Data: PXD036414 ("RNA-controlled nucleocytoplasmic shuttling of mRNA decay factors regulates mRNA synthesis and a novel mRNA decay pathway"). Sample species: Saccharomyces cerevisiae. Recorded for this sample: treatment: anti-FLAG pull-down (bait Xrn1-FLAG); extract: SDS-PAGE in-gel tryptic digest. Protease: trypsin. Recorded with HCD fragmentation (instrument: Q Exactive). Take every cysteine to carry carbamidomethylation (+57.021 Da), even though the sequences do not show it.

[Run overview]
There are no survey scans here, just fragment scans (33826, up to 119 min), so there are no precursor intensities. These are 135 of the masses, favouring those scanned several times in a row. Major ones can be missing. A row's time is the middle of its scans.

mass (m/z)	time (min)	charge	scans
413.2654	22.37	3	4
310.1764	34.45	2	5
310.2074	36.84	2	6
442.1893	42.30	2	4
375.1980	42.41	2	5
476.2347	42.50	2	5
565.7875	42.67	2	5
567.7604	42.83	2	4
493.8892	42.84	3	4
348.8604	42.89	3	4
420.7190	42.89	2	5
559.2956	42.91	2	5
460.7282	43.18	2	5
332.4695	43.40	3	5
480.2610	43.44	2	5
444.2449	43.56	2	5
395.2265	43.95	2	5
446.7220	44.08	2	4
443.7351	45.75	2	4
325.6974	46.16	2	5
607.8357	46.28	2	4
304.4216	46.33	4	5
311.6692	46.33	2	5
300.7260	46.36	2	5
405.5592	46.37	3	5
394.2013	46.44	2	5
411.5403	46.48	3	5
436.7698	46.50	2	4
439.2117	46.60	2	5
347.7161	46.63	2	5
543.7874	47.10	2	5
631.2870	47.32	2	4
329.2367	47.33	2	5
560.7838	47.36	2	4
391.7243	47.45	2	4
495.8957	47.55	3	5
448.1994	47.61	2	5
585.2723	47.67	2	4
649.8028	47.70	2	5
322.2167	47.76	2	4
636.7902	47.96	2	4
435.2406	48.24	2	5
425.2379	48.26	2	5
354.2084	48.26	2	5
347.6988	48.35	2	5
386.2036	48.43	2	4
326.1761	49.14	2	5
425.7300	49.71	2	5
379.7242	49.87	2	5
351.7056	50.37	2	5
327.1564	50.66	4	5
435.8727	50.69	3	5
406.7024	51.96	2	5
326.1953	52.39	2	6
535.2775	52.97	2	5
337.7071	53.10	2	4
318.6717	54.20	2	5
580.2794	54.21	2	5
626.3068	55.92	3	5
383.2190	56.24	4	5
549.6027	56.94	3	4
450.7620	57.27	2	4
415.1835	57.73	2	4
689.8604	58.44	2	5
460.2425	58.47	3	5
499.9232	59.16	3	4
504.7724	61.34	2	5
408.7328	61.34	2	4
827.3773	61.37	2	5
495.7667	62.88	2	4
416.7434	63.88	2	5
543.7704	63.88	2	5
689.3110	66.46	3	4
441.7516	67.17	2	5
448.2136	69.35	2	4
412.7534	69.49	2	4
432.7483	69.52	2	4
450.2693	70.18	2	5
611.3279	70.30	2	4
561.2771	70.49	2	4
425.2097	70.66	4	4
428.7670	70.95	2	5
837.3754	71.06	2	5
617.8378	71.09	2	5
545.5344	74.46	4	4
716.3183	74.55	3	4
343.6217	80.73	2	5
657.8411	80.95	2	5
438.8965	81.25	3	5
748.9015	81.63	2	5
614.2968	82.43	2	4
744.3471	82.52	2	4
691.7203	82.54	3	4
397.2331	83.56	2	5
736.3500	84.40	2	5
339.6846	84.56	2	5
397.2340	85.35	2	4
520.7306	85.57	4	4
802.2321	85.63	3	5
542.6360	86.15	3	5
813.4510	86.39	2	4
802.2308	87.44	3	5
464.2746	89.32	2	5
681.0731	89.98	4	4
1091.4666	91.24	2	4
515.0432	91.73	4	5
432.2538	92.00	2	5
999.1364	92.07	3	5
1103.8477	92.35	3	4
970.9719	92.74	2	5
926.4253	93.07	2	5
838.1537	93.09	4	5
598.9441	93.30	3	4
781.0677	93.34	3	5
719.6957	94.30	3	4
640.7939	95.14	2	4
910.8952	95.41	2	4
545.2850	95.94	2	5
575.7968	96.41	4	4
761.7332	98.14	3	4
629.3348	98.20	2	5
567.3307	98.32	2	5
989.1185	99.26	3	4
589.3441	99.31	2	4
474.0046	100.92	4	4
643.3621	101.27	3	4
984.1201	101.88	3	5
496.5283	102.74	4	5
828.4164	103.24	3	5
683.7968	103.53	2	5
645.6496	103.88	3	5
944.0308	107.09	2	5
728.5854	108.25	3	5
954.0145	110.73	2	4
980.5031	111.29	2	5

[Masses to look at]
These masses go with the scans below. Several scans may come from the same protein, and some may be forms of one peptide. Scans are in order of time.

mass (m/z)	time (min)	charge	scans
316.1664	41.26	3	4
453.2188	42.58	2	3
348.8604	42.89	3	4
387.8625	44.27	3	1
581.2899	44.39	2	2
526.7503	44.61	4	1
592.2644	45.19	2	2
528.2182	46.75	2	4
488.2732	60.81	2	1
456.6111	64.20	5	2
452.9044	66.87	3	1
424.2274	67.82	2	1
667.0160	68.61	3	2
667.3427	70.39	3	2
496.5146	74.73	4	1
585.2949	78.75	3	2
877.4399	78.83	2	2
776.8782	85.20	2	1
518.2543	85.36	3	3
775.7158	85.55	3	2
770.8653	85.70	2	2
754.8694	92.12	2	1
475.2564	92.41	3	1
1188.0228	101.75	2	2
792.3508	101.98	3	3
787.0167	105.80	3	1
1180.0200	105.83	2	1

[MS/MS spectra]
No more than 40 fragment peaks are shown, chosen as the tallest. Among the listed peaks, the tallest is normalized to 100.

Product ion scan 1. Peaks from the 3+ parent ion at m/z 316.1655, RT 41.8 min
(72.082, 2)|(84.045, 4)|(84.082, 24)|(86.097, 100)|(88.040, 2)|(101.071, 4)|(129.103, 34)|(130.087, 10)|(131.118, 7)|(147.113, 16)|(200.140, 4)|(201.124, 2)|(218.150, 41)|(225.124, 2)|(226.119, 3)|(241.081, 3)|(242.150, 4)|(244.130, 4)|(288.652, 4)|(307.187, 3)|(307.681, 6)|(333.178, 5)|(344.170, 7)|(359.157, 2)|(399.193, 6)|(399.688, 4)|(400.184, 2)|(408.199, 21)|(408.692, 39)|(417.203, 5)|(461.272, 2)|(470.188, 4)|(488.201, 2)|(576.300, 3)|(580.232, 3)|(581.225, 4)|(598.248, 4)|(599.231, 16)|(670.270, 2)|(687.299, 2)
Candidate: LQEDKDAK
Estimated confidence: confident
From: RNA polymerase-associated protein RTF1 (RTF1, P53064)
Labelled peaks: y(1) 147.113 | y(2) 218.150 | y(3) 333.178 | y(4) 461.272 | y(5) 576.300 | y(5)^2+ 288.652 | y(7)^2+ 417.203 | b(2) 242.150 | y(1)-H2O 129.103 | y(1)-NH3 130.087 | y(2)-H2O 200.140 | y(2)-NH3 201.124 | y(6)-H2O^2+ 344.170 | y(7)-H2O^2+ 408.199 | y(7)-NH3^2+ 408.692 | b(2)-NH3 225.124 | int(DK) 244.130 | int(DKD) 359.157 | int(EDKD) 488.201 | immonium E-H2O 84.045 | immonium K-NH3 84.082 | immonium L/I 86.097 | immonium D 88.040 | immonium Q 101.071

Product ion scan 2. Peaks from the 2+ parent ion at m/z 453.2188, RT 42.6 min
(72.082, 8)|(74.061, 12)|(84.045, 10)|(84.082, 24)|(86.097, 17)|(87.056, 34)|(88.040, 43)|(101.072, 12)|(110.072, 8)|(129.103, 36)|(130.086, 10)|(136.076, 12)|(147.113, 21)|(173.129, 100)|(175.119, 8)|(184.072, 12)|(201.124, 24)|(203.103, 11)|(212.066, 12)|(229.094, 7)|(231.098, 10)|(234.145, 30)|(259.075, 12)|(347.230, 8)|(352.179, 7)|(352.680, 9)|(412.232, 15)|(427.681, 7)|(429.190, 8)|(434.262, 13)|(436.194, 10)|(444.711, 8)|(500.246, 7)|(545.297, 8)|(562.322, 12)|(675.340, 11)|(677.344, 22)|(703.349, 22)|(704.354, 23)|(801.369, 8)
Candidate: NNDQSLSK
Estimated confidence: confident
From: RNA polymerase-associated protein RTF1 (RTF1, P53064)
Labelled peaks: y(1) 147.113 | y(2) 234.145 | y(3) 347.230 | y(4) 434.262 | y(5) 562.322 | y(6) 677.344 | b(2) 229.094 | y(1)-H2O 129.103 | y(1)-NH3 130.086 | y(5)-NH3 545.297 | b(2)-NH3 212.066 | a(1) 87.056 | precursor-NH3^2+ 444.711 | immonium Q-NH3 84.045 | immonium K-NH3 84.082 | immonium L/I 86.097 | immonium D 88.040 | immonium Q 101.072

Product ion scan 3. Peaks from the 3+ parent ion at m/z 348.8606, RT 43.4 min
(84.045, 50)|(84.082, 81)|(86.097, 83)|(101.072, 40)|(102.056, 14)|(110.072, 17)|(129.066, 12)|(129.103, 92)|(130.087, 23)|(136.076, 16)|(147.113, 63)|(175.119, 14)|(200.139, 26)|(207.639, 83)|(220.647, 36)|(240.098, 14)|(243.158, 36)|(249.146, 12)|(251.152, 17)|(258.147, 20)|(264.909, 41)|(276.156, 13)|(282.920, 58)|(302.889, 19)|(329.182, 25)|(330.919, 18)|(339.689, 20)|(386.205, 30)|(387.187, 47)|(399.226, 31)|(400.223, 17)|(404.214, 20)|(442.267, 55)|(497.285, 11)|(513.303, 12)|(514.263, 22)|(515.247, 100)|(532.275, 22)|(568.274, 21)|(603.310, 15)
Candidate: AKEIAQQEK
Estimated confidence: confident
From: RNA polymerase-associated protein RTF1 (RTF1, P53064)
Labelled peaks: y(1) 147.113 | y(2) 276.156 | y(3) 404.214 | y(4) 532.275 | y(5) 603.310 | b(2) 200.139 | b(3) 329.182 | b(4) 442.267 | b(5) 513.303 | y(1)-H2O 129.103 | y(1)-NH3 130.087 | y(2)-H2O 258.147 | y(3)-H2O 386.205 | y(3)-NH3 387.187 | y(4)-H2O 514.263 | y(4)-NH3 515.247 | immonium E-H2O 84.045 | immonium K-NH3 84.082 | immonium L/I 86.097 | immonium Q 101.072 | immonium E 102.056

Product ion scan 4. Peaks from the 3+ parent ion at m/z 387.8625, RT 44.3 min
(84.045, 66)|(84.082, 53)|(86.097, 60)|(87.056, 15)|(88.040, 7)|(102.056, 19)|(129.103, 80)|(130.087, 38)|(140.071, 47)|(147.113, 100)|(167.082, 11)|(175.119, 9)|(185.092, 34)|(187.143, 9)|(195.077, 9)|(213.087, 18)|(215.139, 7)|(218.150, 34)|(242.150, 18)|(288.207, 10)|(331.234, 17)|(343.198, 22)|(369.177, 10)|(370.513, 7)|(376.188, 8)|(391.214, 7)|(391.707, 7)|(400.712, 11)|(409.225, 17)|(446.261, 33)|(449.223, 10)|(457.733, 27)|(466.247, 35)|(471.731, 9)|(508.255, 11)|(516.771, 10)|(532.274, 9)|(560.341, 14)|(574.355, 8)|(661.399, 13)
Candidate: ETNNEKDIAK
Estimated confidence: confident
From: RNA polymerase-associated protein RTF1 (RTF1, P53064)
Labelled peaks: y(1) 147.113 | y(2) 218.150 | y(3) 331.234 | y(4) 446.261 | y(5) 574.355 | y(7)^2+ 409.225 | y(8)^2+ 466.247 | y(9)^2+ 516.771 | y(1)-H2O 129.103 | y(1)-NH3 130.087 | y(6)-H2O^2+ 343.198 | y(7)-NH3^2+ 400.712 | y(8)-NH3^2+ 457.733 | y(9)-NH3^2+ 508.255 | b(2)-H2O 213.087 | a(1) 102.056 | immonium E-H2O 84.045 | immonium K-NH3 84.082 | immonium L/I 86.097 | immonium N 87.056 | immonium D 88.040

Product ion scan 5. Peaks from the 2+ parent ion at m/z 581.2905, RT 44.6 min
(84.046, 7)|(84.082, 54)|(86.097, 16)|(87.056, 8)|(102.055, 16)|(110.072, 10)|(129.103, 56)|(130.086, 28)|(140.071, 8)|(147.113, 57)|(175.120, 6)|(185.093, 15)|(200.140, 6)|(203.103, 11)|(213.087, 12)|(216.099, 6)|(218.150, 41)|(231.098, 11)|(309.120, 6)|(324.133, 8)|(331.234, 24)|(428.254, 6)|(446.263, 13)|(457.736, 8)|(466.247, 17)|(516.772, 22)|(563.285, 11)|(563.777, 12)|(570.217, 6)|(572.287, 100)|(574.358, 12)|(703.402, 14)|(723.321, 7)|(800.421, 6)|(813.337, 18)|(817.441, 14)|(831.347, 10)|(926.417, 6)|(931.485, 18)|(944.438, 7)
Same neutral mass as scan 4, in a different charge state and at about the same time. The peaks in common include scan 4's y(1), y(2), y(3), y(4), y(5), y(8)^2+ and y(9)^2+.
Candidate: ETNNEKDIAK
Estimated confidence: confident
From: RNA polymerase-associated protein RTF1 (RTF1, P53064)
Labelled peaks: y(1) 147.113 | y(2) 218.150 | y(3) 331.234 | y(4) 446.263 | y(5) 574.358 | y(6) 703.402 | y(7) 817.441 | y(8) 931.485 | y(8)^2+ 466.247 | y(9)^2+ 516.772 | b(2) 231.098 | b(7) 831.347 | b(8) 944.438 | y(1)-H2O 129.103 | y(1)-NH3 130.086 | y(2)-H2O 200.140 | y(4)-H2O 428.254 | y(7)-NH3 800.421 | y(8)-NH3^2+ 457.736 | b(2)-H2O 213.087 | b(5)-H2O 570.217 | b(7)-H2O 813.337 | b(8)-H2O 926.417 | a(1) 102.055 | a(2) 203.103 | precursor-H2O^2+ 572.287 | int(TN) 216.099 | immonium E-H2O 84.046 | immonium K-NH3 84.082 | immonium L/I 86.097 | immonium N 87.056

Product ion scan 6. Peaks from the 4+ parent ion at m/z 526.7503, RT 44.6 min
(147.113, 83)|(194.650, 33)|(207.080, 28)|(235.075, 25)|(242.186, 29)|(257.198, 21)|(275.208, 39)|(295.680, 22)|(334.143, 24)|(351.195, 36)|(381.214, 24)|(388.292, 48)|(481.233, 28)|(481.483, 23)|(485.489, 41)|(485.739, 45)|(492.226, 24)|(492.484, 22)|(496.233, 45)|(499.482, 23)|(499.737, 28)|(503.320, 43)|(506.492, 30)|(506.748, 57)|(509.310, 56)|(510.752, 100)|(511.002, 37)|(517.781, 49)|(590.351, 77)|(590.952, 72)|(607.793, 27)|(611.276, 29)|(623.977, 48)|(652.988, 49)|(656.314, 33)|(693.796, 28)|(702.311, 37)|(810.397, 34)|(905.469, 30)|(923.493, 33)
Candidate: M[Oxidation]SVYEKHHENDQSDIKK
Estimated confidence: confident
From: RNA polymerase-associated protein RTF1 (RTF1, P53064)
Labelled peaks: y(1) 147.113 | y(2) 275.208 | y(3) 388.292 | y(3)^2+ 194.650 | y(4) 503.320 | y(5) 590.351 | y(5)^2+ 295.680 | y(14)^3+ 590.952 | y(15)^3+ 623.977 | y(16)^3+ 652.988 | b(2) 235.075 | b(3) 334.143 | b(11)^2+ 693.796 | y(2)-H2O 257.198 | y(6)-NH3^2+ 351.195 | a(2) 207.080 | precursor-CH4SO^4+ 510.752 | int(IK) 242.186 | precursor-CH4SO^4+ M+1 511.002

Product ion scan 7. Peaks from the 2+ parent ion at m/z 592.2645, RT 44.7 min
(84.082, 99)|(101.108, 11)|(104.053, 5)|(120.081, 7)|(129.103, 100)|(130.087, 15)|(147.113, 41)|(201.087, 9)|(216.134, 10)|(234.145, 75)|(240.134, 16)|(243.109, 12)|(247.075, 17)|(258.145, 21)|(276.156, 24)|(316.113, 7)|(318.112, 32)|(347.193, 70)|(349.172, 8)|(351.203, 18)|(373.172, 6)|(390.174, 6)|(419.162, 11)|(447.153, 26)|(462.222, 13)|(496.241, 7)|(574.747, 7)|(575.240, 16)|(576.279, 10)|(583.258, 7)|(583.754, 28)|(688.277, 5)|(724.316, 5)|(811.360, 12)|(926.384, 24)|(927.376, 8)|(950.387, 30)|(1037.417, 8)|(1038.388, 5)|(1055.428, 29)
Candidate: KEDSNNFDSK
Estimated confidence: confident
From: RNA polymerase-associated protein RTF1 (RTF1, P53064)
Labelled peaks: y(1) 147.113 | y(2) 234.145 | y(3) 349.172 | y(4) 496.241 | y(7) 811.360 | y(8) 926.384 | y(9) 1055.428 | b(2) 258.145 | b(3) 373.172 | b(8) 950.387 | b(9) 1037.417 | y(1)-H2O 129.103 | y(1)-NH3 130.087 | y(2)-H2O 216.134 | b(2)-H2O 240.134 | a(1) 101.108 | precursor-H2O^2+ 583.258 | precursor-NH3^2+ 583.754 | immonium K-NH3 84.082 | immonium F 120.081

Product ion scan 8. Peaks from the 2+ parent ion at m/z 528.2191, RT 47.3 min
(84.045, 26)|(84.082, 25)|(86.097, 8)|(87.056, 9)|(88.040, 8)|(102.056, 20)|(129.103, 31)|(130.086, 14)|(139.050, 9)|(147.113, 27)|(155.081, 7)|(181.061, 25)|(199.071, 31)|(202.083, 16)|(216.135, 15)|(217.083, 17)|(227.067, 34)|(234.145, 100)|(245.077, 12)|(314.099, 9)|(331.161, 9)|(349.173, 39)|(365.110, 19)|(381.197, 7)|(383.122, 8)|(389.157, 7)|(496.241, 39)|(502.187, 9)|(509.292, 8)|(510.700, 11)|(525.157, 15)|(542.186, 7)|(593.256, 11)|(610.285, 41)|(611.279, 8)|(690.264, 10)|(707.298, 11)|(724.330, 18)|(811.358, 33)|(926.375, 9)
Relative to scan 7, the neutral mass is about 128.09 Da lighter. The peaks in common include scan 7's y(1), y(2), y(3), y(4) and y(7). Shifted by that mass: scan 7's b(3) to 245.077 (b(2) here).
Candidate: EDSNNFDSK
Estimated confidence: confident
From: RNA polymerase-associated protein RTF1 (RTF1, P53064)
Labelled peaks: y(1) 147.113 | y(2) 234.145 | y(3) 349.173 | y(4) 496.241 | y(5) 610.285 | y(6) 724.330 | y(7) 811.358 | b(2) 245.077 | y(1)-H2O 129.103 | y(1)-NH3 130.086 | y(2)-H2O 216.135 | y(3)-H2O 331.161 | y(5)-NH3 593.256 | y(6)-NH3 707.298 | b(2)-H2O 227.067 | b(3)-H2O 314.099 | b(5)-H2O 542.186 | a(1) 102.056 | a(2) 217.083 | int(SN) 202.083 | immonium E-H2O 84.045 | immonium K-NH3 84.082 | immonium N 87.056 | immonium D 88.040

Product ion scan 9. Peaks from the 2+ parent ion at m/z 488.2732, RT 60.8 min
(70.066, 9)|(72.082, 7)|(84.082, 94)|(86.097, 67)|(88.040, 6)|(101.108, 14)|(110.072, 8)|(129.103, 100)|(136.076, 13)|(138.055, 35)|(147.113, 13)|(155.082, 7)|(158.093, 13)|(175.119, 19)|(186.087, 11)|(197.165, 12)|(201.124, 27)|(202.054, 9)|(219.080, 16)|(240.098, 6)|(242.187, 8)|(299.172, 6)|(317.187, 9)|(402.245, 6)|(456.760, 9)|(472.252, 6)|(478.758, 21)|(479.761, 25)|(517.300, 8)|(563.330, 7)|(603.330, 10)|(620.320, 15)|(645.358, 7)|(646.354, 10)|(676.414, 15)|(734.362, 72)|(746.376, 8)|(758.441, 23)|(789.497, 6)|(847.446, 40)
Candidate: KLNMSNIR
Estimated confidence: confident
From: RNA polymerase-associated protein RTF1 (RTF1, P53064)
Labelled peaks: y(1) 175.119 | y(3) 402.245 | y(5) 620.320 | y(6) 734.362 | y(7) 847.446 | b(2) 242.187 | y(1)-NH3 158.093 | y(4)-NH3 472.252 | a(1) 101.108 | precursor-NH3^2+ 479.761 | immonium K-NH3 84.082 | immonium L/I 86.097

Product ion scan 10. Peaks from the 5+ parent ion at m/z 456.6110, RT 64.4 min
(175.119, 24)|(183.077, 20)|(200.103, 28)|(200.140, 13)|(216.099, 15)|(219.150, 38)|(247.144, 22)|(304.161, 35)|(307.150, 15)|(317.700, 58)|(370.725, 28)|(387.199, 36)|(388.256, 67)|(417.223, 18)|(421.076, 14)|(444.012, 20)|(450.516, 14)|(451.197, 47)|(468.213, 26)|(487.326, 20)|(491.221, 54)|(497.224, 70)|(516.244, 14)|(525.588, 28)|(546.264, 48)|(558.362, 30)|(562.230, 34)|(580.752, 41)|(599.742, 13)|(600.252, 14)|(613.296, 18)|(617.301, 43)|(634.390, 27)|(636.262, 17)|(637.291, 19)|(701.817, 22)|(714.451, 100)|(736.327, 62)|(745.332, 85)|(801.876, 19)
Candidate: YKDESDREHLESLPEM[Oxidation]ER
Estimated confidence: probable
From: RNA polymerase-associated protein RTF1 (RTF1, P53064)
Labelled peaks: y(1) 175.119 | y(2) 304.161 | y(3) 451.197 | b(9)^2+ 580.752 | b(10)^2+ 637.291 | b(11)^2+ 701.817 | b(11)^3+ 468.213 | b(12)^2+ 745.332 | b(12)^3+ 497.224 | b(13)^2+ 801.876 | y(3)-CH4SO 387.199 | y(4)-CH4SO 516.244 | y(4)-H2O 562.230 | y(5)-CH4SO 613.296 | b(12)-H2O^2+ 736.327

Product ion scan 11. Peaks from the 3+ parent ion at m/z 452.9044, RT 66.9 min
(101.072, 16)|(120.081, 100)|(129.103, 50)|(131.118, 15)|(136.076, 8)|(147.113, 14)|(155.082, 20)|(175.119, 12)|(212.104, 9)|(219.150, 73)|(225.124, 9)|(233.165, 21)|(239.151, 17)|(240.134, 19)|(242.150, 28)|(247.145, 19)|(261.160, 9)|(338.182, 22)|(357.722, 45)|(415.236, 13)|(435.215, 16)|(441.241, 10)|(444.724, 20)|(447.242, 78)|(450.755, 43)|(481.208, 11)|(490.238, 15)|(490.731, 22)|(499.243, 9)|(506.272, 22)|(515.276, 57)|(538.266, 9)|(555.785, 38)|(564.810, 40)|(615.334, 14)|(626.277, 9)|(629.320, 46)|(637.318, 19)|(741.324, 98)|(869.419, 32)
Candidate: VFLQKPYNM[Dioxidation]GK
Estimated confidence: probable
From: RNA polymerase-associated protein RTF1 (RTF1, P53064)
Labelled peaks: y(1) 147.113 | y(4) 481.208 | y(6) 741.324 | y(7) 869.419 | y(7)^2+ 435.215 | y(8)^2+ 499.243 | y(9)^2+ 555.785 | y(10)^2+ 629.320 | b(2) 247.145 | y(1)-H2O 129.103 | y(8)-NH3^2+ 490.731 | a(2) 219.150 | int(FL-CO) 233.165 | int(LQ) 242.150 | int(FL) 261.160 | immonium Q 101.072 | immonium F 120.081 | immonium Y 136.076

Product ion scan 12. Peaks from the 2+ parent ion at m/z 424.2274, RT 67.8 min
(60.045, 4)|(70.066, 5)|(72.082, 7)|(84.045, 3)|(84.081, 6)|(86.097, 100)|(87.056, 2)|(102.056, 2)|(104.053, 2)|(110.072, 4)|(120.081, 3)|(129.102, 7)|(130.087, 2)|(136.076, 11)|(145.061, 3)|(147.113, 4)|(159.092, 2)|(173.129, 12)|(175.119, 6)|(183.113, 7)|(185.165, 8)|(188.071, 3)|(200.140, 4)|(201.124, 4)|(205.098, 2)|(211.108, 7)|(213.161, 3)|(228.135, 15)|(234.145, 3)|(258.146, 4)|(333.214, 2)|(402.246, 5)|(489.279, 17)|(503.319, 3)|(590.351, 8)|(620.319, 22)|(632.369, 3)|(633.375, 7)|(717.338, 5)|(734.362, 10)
Compared with scan 9, the neutral mass is about 128.09 Da lighter. Recurring here: that scan's y(1), y(3), y(5) and y(6).
Candidate: LNMSNIR
Estimated confidence: confident
From: RNA polymerase-associated protein RTF1 (RTF1, P53064)
Labelled peaks: y(1) 175.119 | y(3) 402.246 | y(4) 489.279 | y(5) 620.319 | y(6) 734.362 | b(2) 228.135 | y(6)-NH3 717.338 | b(2)-NH3 211.108 | a(2) 200.140 | immonium S 60.045 | immonium L/I 86.097 | immonium N 87.056 | immonium M 104.053

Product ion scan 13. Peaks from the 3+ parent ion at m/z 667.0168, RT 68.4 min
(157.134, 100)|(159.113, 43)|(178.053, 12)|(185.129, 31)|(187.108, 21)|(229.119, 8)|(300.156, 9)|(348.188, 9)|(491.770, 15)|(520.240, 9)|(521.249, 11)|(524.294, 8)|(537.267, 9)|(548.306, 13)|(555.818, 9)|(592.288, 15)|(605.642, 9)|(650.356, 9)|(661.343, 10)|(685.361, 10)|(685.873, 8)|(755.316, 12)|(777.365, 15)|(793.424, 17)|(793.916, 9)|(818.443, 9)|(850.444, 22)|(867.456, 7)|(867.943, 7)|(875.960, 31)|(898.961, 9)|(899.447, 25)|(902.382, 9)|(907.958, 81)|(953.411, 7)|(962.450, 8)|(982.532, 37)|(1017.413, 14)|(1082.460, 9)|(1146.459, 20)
Candidate: ALDNSQM[Oxidation]IKPSLHSLSNK
Estimated confidence: confident
From: RNA polymerase-associated protein RTF1 (RTF1, P53064)
Labelled peaks: y(3) 348.188 | y(5) 548.306 | y(6) 685.361 | y(9) 982.532 | y(9)^2+ 491.770 | y(10)^2+ 555.818 | y(12)^2+ 685.873 | y(14)^2+ 793.424 | y(15)^2+ 850.444 | y(16)^2+ 907.958 | y(16)^3+ 605.642 | b(2) 185.129 | b(3) 300.156 | y(15)-CH4SO^2+ 818.443 | y(16)-CH4SO^2+ 875.960 | y(16)-H2O^2+ 898.961 | y(16)-NH3^2+ 899.447 | b(11)-H2O^2+ 592.288 | a(2) 157.134 | precursor-NH3^3+ 661.343 | int(LD) 229.119

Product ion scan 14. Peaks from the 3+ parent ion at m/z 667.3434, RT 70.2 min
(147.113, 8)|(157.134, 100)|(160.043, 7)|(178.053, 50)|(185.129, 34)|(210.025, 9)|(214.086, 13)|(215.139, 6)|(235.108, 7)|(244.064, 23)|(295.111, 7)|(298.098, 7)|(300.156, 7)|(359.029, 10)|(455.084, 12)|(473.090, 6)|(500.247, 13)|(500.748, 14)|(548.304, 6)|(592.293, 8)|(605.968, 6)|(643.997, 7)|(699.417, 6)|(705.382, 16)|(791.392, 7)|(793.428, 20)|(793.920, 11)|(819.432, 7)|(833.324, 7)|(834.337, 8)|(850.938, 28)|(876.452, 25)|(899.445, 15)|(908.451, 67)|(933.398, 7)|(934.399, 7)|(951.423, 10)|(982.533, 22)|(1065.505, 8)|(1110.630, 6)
Against scan 13, the neutral mass is about 0.98 Da heavier. Shared peaks include that scan's b(2), b(3), y(5), y(9) and y(14)^2+. Shifted by that mass, divided by the ion's charge: scan 13's y(15)^2+ to 850.938, y(16)^2+ to 908.451, y(16)^3+ to 605.968.
Candidate: ALDN[Deamidated]SQM[Oxidation]IKPSLHSLSNK
Estimated confidence: likely
Other candidates: ALDNSQ[Deamidated]M[Oxidation]IKPSLHSLSNK, unlikely
From: RNA polymerase-associated protein RTF1 (RTF1, P53064)
Labelled peaks (first sequence): y(1) 147.113 | y(5) 548.304 | y(9) 982.533 | y(10) 1110.630 | y(14)^2+ 793.428 | y(15)^2+ 850.938 | y(16)^2+ 908.451 | y(16)^3+ 605.968 | b(2) 185.129 | b(3) 300.156 | y(16)-CH4SO^2+ 876.452 | y(16)-H2O^2+ 899.445 | b(9)-H2O^2+ 500.748 | a(2) 157.134

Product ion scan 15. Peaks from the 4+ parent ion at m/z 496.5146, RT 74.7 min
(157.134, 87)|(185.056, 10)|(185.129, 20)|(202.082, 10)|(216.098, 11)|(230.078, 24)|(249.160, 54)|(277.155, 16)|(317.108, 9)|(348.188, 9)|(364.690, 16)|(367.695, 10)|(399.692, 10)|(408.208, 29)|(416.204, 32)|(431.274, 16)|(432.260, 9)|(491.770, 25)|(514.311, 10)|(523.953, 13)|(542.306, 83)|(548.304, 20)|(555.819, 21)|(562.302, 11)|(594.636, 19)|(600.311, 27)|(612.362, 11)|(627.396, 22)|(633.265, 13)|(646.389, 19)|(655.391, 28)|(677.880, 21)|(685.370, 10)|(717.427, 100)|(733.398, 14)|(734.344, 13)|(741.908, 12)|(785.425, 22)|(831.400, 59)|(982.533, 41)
Relative to scan 13, the neutral mass is about 16.00 Da lighter. Recurring here: scan 13's b(2), y(3), y(5), y(6), y(9), y(9)^2+ and y(10)^2+. Shifted by that mass, divided by the ion's charge: that scan's y(12)^2+ to 677.880, y(14)^2+ to 785.425, y(16)^3+ to 600.311.
Candidate: ALDNSQMIKPSLHSLSNK
Estimated confidence: confident
From: RNA polymerase-associated protein RTF1 (RTF1, P53064)
Labelled peaks: y(3) 348.188 | y(5) 548.304 | y(6) 685.370 | y(9) 982.533 | y(9)^2+ 491.770 | y(10)^2+ 555.819 | y(11)^2+ 612.362 | y(12)^2+ 677.880 | y(13)^2+ 741.908 | y(14)^2+ 785.425 | y(14)^3+ 523.953 | y(16)^3+ 600.311 | b(2) 185.129 | y(13)-NH3^2+ 733.398 | a(2) 157.134 | int(DNS) 317.108

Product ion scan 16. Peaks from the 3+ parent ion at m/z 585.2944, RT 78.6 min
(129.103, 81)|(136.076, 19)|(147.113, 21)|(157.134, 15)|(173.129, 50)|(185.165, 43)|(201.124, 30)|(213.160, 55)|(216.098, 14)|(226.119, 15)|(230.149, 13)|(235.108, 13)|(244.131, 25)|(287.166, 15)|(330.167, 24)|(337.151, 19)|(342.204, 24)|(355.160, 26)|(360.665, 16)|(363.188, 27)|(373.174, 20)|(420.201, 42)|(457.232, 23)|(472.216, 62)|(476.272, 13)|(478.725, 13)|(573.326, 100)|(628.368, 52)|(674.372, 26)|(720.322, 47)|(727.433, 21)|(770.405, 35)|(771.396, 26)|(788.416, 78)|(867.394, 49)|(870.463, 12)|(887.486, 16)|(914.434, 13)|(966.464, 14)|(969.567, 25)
Candidate: TKEVM[Oxidation]DFVNTPLTDK
Estimated confidence: confident
From: RNA polymerase-associated protein RTF1 (RTF1, P53064)
Labelled peaks: y(1) 147.113 | y(3) 363.188 | y(4) 476.272 | y(5) 573.326 | y(5)^2+ 287.166 | y(6) 674.372 | y(7) 788.416 | y(8) 887.486 | b(2) 230.149 | b(6) 720.322 | b(6)^2+ 360.665 | b(7) 867.394 | b(8) 966.464 | y(1)-H2O 129.103 | y(2)-H2O 244.131 | y(7)-H2O 770.405 | y(7)-NH3 771.396 | y(8)-NH3 870.463 | int(NT) 216.098 | int(LTD) 330.167

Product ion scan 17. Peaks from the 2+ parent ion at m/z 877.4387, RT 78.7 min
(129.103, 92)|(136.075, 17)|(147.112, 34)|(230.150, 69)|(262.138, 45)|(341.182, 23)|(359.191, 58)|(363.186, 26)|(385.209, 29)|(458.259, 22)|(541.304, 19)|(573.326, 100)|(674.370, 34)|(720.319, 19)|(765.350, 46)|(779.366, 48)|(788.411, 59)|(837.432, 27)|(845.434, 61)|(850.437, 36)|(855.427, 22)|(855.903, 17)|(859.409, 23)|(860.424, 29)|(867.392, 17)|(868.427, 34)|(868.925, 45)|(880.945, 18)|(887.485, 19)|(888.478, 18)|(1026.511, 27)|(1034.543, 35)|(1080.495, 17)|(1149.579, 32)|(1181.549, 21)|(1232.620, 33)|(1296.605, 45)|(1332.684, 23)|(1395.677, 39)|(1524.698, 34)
Same neutral mass as scan 16, in a different charge state and at about the same time. Recurring here: scan 16's b(6), b(7), y(1), y(3), y(5), y(6), y(7) and y(8).
Candidate: TKEVM[Oxidation]DFVNTPLTDK
Estimated confidence: confident
From: RNA polymerase-associated protein RTF1 (RTF1, P53064)
Labelled peaks: y(1) 147.112 | y(2) 262.138 | y(3) 363.186 | y(5) 573.326 | y(6) 674.370 | y(7) 788.411 | y(8) 887.485 | y(9) 1034.543 | y(10) 1149.579 | y(11) 1296.605 | y(12) 1395.677 | y(13) 1524.698 | b(2) 230.150 | b(3) 359.191 | b(4) 458.259 | b(6) 720.319 | b(7) 867.392 | b(9) 1080.495 | b(10) 1181.549 | y(1)-H2O 129.103 | b(3)-H2O 341.182 | precursor-CH4SO^2+ 845.434 | precursor-H2O^2+ 868.427 | precursor-NH3^2+ 868.925

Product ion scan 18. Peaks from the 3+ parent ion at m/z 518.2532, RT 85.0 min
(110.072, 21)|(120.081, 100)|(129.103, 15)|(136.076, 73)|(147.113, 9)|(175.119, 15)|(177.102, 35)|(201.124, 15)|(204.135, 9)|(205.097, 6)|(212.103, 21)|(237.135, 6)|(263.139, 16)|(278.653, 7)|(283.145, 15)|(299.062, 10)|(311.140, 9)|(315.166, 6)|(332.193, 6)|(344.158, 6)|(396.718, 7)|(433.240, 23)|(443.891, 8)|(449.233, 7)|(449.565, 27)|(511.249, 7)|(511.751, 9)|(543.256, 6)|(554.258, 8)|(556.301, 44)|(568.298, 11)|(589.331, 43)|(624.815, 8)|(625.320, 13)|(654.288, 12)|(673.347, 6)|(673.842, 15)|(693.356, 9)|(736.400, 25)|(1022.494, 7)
Candidate: FYTNQYFGVTQGK
Estimated confidence: confident
From: RNA polymerase-associated protein RTF1 (RTF1, P53064)
Labelled peaks: y(1) 147.113 | y(2) 204.135 | y(3) 332.193 | y(4) 433.240 | y(6) 589.331 | y(7) 736.400 | b(2) 311.140 | b(5) 654.288 | y(1)-H2O 129.103 | y(3)-NH3 315.166 | a(2) 283.145 | int(FG-CO) 177.102 | int(VT) 201.124 | int(FG) 205.097 | int(TNQ) 344.158 | immonium F 120.081 | immonium Y 136.076

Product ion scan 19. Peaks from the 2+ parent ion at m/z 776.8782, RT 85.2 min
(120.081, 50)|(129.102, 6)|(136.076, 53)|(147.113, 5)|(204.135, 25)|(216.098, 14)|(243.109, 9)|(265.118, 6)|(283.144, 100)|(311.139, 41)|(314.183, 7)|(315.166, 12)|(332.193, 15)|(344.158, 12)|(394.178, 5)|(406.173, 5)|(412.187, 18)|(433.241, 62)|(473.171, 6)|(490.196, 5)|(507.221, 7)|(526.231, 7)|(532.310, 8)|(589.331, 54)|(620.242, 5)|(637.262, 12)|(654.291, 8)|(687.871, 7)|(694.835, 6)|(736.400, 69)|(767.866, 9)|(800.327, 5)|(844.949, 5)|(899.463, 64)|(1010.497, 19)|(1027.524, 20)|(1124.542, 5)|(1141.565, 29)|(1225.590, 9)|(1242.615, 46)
The same neutral mass as scan 18, at another charge and at about the same time. Recurring here: scan 18's b(2), b(5), y(1), y(2), y(3), y(4), y(6) and y(7).
Candidate: FYTNQYFGVTQGK
Estimated confidence: confident
From: RNA polymerase-associated protein RTF1 (RTF1, P53064)
Labelled peaks: y(1) 147.113 | y(2) 204.135 | y(3) 332.193 | y(4) 433.241 | y(5) 532.310 | y(6) 589.331 | y(7) 736.400 | y(8) 899.463 | y(9) 1027.524 | y(10) 1141.565 | y(11) 1242.615 | b(2) 311.139 | b(3) 412.187 | b(4) 526.231 | b(5) 654.291 | y(1)-H2O 129.102 | y(3)-H2O 314.183 | y(3)-NH3 315.166 | y(9)-NH3 1010.497 | y(10)-NH3 1124.542 | y(11)-NH3 1225.590 | y(12)-NH3^2+ 694.835 | b(3)-H2O 394.178 | b(5)-NH3 637.262 | b(6)-NH3 800.327 | a(2) 283.144 | precursor-H2O^2+ 767.866 | int(TN) 216.098 | int(NQ) 243.109 | int(YT) 265.118 | int(TNQ) 344.158 | int(NQY) 406.173 | int(YTNQ) 507.221 | immonium F 120.081 | immonium Y 136.076

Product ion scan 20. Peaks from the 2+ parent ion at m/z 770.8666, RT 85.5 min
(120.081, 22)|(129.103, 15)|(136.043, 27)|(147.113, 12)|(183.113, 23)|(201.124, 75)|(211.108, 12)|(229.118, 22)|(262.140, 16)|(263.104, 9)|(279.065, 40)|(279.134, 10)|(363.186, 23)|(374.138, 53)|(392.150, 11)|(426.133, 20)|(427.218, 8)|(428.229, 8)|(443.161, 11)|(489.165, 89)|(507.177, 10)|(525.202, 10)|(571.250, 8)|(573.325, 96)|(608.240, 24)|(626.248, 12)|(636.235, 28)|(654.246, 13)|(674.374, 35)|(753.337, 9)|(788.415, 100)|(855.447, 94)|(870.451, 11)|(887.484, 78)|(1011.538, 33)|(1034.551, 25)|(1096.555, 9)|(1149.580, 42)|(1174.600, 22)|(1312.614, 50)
Compared with scan 16, the neutral mass is about 213.14 Da lighter. Recurring here: scan 16's y(1), y(3), y(5), y(6), y(7) and y(8). Shifted by that mass: that scan's b(6) to 507.177 (b(4) here), b(7) to 654.246 (b(5) here).
Candidate: EVM[Dioxidation]DFVNTPLTDK
Estimated confidence: probable
From: RNA polymerase-associated protein RTF1 (RTF1, P53064)
Labelled peaks: y(1) 147.113 | y(2) 262.140 | y(3) 363.186 | y(5) 573.325 | y(6) 674.374 | y(7) 788.415 | y(8) 887.484 | y(9) 1034.551 | y(10) 1149.580 | y(11) 1312.614 | b(2) 229.118 | b(3) 392.150 | b(4) 507.177 | b(5) 654.246 | y(1)-H2O 129.103 | y(8)-NH3 870.451 | b(2)-H2O 211.108 | b(3)-H2O 374.138 | b(4)-H2O 489.165 | b(5)-H2O 636.235 | a(2) 201.124 | a(5) 626.248 | int(DF) 263.104 | int(M[Dioxidation]D) 279.065 | int(M[Dioxidation]DF) 426.133 | int(PLTD) 427.218 | int(VM[Dioxidation]DF) 525.202 | immonium F 120.081

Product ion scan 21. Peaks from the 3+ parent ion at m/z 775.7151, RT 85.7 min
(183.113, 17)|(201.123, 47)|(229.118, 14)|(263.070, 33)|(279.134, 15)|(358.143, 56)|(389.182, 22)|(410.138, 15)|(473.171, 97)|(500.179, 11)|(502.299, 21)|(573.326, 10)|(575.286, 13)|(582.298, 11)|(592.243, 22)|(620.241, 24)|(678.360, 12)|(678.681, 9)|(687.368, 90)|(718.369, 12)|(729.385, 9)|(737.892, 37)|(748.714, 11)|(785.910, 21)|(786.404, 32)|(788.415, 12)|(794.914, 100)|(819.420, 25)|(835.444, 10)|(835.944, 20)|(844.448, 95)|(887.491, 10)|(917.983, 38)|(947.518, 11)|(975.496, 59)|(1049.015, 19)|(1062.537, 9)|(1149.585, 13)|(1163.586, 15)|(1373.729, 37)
Candidate: EVM[Oxidation]DFVNTPLTDKTTDEVVR
Estimated confidence: confident
From: RNA polymerase-associated protein RTF1 (RTF1, P53064)
Labelled peaks: y(4) 502.299 | y(6) 718.369 | y(7) 819.420 | y(8) 947.518 | y(9) 1062.537 | y(10) 1163.586 | y(10)^2+ 582.298 | y(12) 1373.729 | y(12)^2+ 687.368 | y(13)^2+ 737.892 | y(14)^2+ 794.914 | y(15)^2+ 844.448 | y(16)^2+ 917.983 | y(17)^2+ 975.496 | y(18)^2+ 1049.015 | b(2) 229.118 | y(12)-H2O^2+ 678.360 | y(13)-NH3^2+ 729.385 | y(14)-H2O^2+ 785.910 | y(14)-NH3^2+ 786.404 | y(15)-H2O^2+ 835.444 | b(3)-H2O 358.143 | b(4)-H2O 473.171 | b(5)-H2O 620.241 | a(2) 201.123 | int(M[Oxidation]D) 263.070 | int(M[Oxidation]DF) 410.138 | y(15)-H2O^2+ M+1 835.944

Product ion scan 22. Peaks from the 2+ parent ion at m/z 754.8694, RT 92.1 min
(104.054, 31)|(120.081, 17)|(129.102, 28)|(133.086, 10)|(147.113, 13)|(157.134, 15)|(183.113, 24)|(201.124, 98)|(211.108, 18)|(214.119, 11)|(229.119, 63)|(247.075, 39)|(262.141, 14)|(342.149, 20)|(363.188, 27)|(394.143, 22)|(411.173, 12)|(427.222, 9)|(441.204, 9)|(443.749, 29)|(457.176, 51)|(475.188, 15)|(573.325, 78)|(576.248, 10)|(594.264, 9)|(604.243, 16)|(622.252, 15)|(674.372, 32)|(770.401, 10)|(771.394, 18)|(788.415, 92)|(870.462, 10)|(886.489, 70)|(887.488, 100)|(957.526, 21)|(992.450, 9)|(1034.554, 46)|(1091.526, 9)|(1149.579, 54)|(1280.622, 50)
Compared with scan 20, the neutral mass is about 31.99 Da lighter. Recurring here: scan 20's y(2), y(3), y(5), y(6), y(7), y(8), y(9) and y(10). Moved by the same mass: that scan's b(4) to 475.188, b(5) to 622.252, y(11) to 1280.622.
Candidate: EVMDFVNTPLTDK
Estimated confidence: confident
From: RNA polymerase-associated protein RTF1 (RTF1, P53064)
Labelled peaks: y(1) 147.113 | y(2) 262.141 | y(3) 363.188 | y(5) 573.325 | y(6) 674.372 | y(7) 788.415 | y(8) 887.488 | y(9) 1034.554 | y(10) 1149.579 | y(11) 1280.622 | b(2) 229.119 | b(4) 475.188 | b(5) 622.252 | y(1)-H2O 129.102 | y(7)-H2O 770.401 | y(7)-NH3 771.394 | y(8)-NH3 870.462 | b(2)-H2O 211.108 | b(3)-H2O 342.149 | b(4)-H2O 457.176 | b(5)-H2O 604.243 | a(2) 201.124 | a(5) 594.264 | int(VN) 214.119 | int(MD) 247.075 | int(MDF) 394.143 | int(PLTD) 427.222 | immonium M 104.054 | immonium F 120.081

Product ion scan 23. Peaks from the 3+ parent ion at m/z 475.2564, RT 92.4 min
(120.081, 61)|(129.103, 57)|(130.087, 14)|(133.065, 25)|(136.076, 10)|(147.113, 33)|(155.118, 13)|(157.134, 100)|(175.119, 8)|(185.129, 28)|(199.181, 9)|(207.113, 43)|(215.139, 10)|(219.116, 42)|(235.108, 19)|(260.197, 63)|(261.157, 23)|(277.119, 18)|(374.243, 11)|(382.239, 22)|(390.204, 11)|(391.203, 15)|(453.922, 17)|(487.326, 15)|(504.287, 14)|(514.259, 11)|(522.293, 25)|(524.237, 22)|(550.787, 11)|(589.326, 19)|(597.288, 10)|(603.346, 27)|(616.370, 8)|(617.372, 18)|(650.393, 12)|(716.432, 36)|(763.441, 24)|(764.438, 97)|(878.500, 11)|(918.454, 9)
Candidate: M[Oxidation]VGELDIKFDLK
Estimated confidence: confident
From: RNA polymerase-associated protein RTF1 (RTF1, P53064)
Labelled peaks: y(1) 147.113 | y(2) 260.197 | y(4) 522.293 | y(5) 650.393 | y(6)^2+ 382.239 | y(7) 878.500 | y(10)^2+ 589.326 | y(1)-H2O 129.103 | y(1)-NH3 130.087 | y(4)-H2O 504.287 | b(6)-CH4SO 597.288 | a(2) 219.116 | precursor-CH4SO^3+ 453.922 | immonium F 120.081

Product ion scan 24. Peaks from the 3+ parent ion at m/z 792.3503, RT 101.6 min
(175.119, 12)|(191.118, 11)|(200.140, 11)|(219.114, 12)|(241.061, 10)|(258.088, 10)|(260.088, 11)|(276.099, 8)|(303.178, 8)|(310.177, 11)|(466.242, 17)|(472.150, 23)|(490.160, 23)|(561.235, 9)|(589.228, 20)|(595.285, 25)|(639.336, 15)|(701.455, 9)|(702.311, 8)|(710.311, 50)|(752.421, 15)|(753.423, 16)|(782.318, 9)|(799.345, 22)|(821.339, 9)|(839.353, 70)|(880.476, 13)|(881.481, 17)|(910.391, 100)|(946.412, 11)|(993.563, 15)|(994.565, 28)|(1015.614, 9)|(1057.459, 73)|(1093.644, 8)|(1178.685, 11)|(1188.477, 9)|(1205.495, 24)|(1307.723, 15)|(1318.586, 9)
Candidate: VFQM[Oxidation]NYFSDGLFAEDEYQR
Estimated confidence: confident
From: RNA polymerase-associated protein RTF1 (RTF1, P53064)
Labelled peaks: y(1) 175.119 | y(2) 303.178 | y(3) 466.242 | y(4) 595.285 | y(5) 710.311 | y(6) 839.353 | y(7) 910.391 | y(8) 1057.459 | b(6) 799.345 | b(7) 946.412 | b(10) 1205.495 | b(11) 1318.586 | y(6)-H2O 821.339 | b(6)-NH3 782.318 | b(10)-NH3 1188.477 | int(FA-CO) 191.118 | int(FA) 219.114 | int(SDG) 260.088

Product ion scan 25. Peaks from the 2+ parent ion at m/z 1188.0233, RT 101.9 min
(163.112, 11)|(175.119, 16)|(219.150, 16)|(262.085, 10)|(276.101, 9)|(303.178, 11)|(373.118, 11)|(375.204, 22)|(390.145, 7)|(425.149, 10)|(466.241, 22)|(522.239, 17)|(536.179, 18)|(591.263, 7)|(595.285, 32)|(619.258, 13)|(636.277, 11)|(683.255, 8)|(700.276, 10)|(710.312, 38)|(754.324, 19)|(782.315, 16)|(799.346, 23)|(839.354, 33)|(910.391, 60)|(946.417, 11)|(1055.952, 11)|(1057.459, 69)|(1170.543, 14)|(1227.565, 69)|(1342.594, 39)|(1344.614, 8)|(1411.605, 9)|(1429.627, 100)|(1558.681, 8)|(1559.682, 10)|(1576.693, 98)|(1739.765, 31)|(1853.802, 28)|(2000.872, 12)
Same neutral mass as scan 24, at another charge and at about the same time. The peaks in common include that scan's y(1), y(2), y(3), y(4), y(5), y(6), y(7) and y(8).
Candidate: VFQM[Oxidation]NYFSDGLFAEDEYQR
Estimated confidence: confident
From: RNA polymerase-associated protein RTF1 (RTF1, P53064)
Labelled peaks: y(1) 175.119 | y(2) 303.178 | y(3) 466.241 | y(4) 595.285 | y(5) 710.312 | y(6) 839.354 | y(7) 910.391 | y(8) 1057.459 | y(9) 1170.543 | y(10) 1227.565 | y(11) 1342.594 | y(12) 1429.627 | y(13) 1576.693 | y(14) 1739.765 | y(15) 1853.802 | b(3) 375.204 | b(4) 522.239 | b(5) 636.277 | b(6) 799.346 | b(7) 946.417 | y(12)-H2O 1411.605 | y(13)-H2O 1558.681 | y(17)-H2O^2+ 1055.952 | b(5)-NH3 619.258 | b(6)-NH3 782.315 | a(2) 219.150 | int(M[Oxidation]N) 262.085 | int(QM[Oxidation]) 276.101 | int(QM[Oxidation]N) 390.145 | int(M[Oxidation]NY) 425.149 | y(13)-H2O M+1 1559.682

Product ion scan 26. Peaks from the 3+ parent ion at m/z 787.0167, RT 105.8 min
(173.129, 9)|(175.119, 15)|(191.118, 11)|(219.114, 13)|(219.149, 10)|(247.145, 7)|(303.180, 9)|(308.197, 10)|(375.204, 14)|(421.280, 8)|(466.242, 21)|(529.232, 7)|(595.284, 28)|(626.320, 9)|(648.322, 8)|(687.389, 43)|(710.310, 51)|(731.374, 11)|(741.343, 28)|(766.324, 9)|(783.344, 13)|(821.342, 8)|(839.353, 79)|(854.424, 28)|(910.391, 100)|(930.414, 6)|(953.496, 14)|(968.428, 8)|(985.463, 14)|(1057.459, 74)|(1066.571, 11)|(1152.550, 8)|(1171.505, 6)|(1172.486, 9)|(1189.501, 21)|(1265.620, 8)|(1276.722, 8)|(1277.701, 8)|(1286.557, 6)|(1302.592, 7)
Against scan 24, this peptide measures about 16.00 Da lighter. The peaks in common include that scan's y(1), y(2), y(3), y(4), y(5), y(6), y(7) and y(8). Shifted by that mass: that scan's b(6) to 783.344, b(7) to 930.414, b(10) to 1189.501, b(11) to 1302.592.
Candidate: VFQMNYFSDGLFAEDEYQR
Estimated confidence: confident
From: RNA polymerase-associated protein RTF1 (RTF1, P53064)
Labelled peaks: y(1) 175.119 | y(2) 303.180 | y(3) 466.242 | y(4) 595.284 | y(5) 710.310 | y(6) 839.353 | y(7) 910.391 | y(8) 1057.459 | y(8)^2+ 529.232 | b(2) 247.145 | b(3) 375.204 | b(6) 783.344 | b(7) 930.414 | b(10) 1189.501 | b(11) 1302.592 | y(6)-H2O 821.342 | b(6)-NH3 766.324 | a(2) 219.149 | int(FA-CO) 191.118 | int(FA) 219.114

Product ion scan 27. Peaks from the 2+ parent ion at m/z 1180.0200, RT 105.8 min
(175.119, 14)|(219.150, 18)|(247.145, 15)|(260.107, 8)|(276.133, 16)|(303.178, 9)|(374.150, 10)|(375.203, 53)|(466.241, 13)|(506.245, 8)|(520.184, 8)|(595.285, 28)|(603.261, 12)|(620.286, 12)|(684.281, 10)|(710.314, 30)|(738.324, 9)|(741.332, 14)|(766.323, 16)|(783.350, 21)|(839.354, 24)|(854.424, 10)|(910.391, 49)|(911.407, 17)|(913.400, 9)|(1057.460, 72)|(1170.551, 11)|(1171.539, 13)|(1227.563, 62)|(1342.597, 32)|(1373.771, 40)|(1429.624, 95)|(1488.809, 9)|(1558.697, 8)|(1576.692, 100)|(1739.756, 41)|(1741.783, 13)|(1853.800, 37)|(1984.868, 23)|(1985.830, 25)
Same neutral mass as scan 26, at another charge and at about the same time. The peaks in common include that scan's y(1), y(2), y(3), y(4), y(5), y(6), y(7) and y(8).
Candidate: VFQMNYFSDGLFAEDEYQR
Estimated confidence: confident
From: RNA polymerase-associated protein RTF1 (RTF1, P53064)
Labelled peaks: y(1) 175.119 | y(2) 303.178 | y(3) 466.241 | y(4) 595.285 | y(5) 710.314 | y(6) 839.354 | y(7) 910.391 | y(8) 1057.460 | y(9) 1170.551 | y(10) 1227.563 | y(11) 1342.597 | y(12) 1429.624 | y(13) 1576.692 | y(14) 1739.756 | y(15) 1853.800 | b(2) 247.145 | b(3) 375.203 | b(4) 506.245 | b(5) 620.286 | b(6) 783.350 | b(5)-NH3 603.261 | b(6)-NH3 766.323 | b(7)-NH3 913.400 | a(2) 219.150 | int(QM) 260.107 | int(FQ) 276.133 | int(QMN) 374.150

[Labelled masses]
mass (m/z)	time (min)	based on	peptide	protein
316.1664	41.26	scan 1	LQEDKDAK	RTF1
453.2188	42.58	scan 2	NNDQSLSK	RTF1
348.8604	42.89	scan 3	AKEIAQQEK	RTF1
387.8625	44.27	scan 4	ETNNEKDIAK	RTF1
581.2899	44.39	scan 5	ETNNEKDIAK	RTF1
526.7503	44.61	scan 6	M[Oxidation]SVYEKHHENDQSDIKK	RTF1
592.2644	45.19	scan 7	KEDSNNFDSK	RTF1
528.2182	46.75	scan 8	EDSNNFDSK	RTF1
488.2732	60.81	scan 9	KLNMSNIR	RTF1
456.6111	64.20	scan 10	YKDESDREHLESLPEM[Oxidation]ER	RTF1
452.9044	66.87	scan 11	VFLQKPYNM[Dioxidation]GK	RTF1
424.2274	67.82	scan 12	LNMSNIR	RTF1
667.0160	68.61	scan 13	ALDNSQM[Oxidation]IKPSLHSLSNK	RTF1
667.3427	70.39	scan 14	ALDN[Deamidated]SQM[Oxidation]IKPSLHSLSNK (site uncertain)	RTF1
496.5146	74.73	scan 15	ALDNSQMIKPSLHSLSNK	RTF1
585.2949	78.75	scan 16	TKEVM[Oxidation]DFVNTPLTDK	RTF1
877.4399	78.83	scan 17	TKEVM[Oxidation]DFVNTPLTDK	RTF1
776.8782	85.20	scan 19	FYTNQYFGVTQGK	RTF1
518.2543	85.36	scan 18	FYTNQYFGVTQGK	RTF1
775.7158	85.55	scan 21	EVM[Oxidation]DFVNTPLTDKTTDEVVR	RTF1
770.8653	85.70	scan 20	EVM[Dioxidation]DFVNTPLTDK	RTF1
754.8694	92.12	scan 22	EVMDFVNTPLTDK	RTF1
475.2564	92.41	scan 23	M[Oxidation]VGELDIKFDLK	RTF1
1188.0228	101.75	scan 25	VFQM[Oxidation]NYFSDGLFAEDEYQR	RTF1
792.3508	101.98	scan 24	VFQM[Oxidation]NYFSDGLFAEDEYQR	RTF1
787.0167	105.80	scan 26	VFQMNYFSDGLFAEDEYQR	RTF1
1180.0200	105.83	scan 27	VFQMNYFSDGLFAEDEYQR	RTF1

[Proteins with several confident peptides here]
- Scans 1, 2, 3, 4, 5, 6, 7, 8, 9, 10, 11, 12, 13, 14, 15, 16, 17, 18, 19, 20, 21, 22, 23, 24, 25, 26 and 27: 18 peptides of RNA polymerase-associated protein RTF1 (RTF1, P53064). These scans cover residues 34-41, 86-103, 295-318, 322-340, 344-383, 413-422, 434-450, 460-467, 474-483, 509-525 and 546-557 of its 558 residues.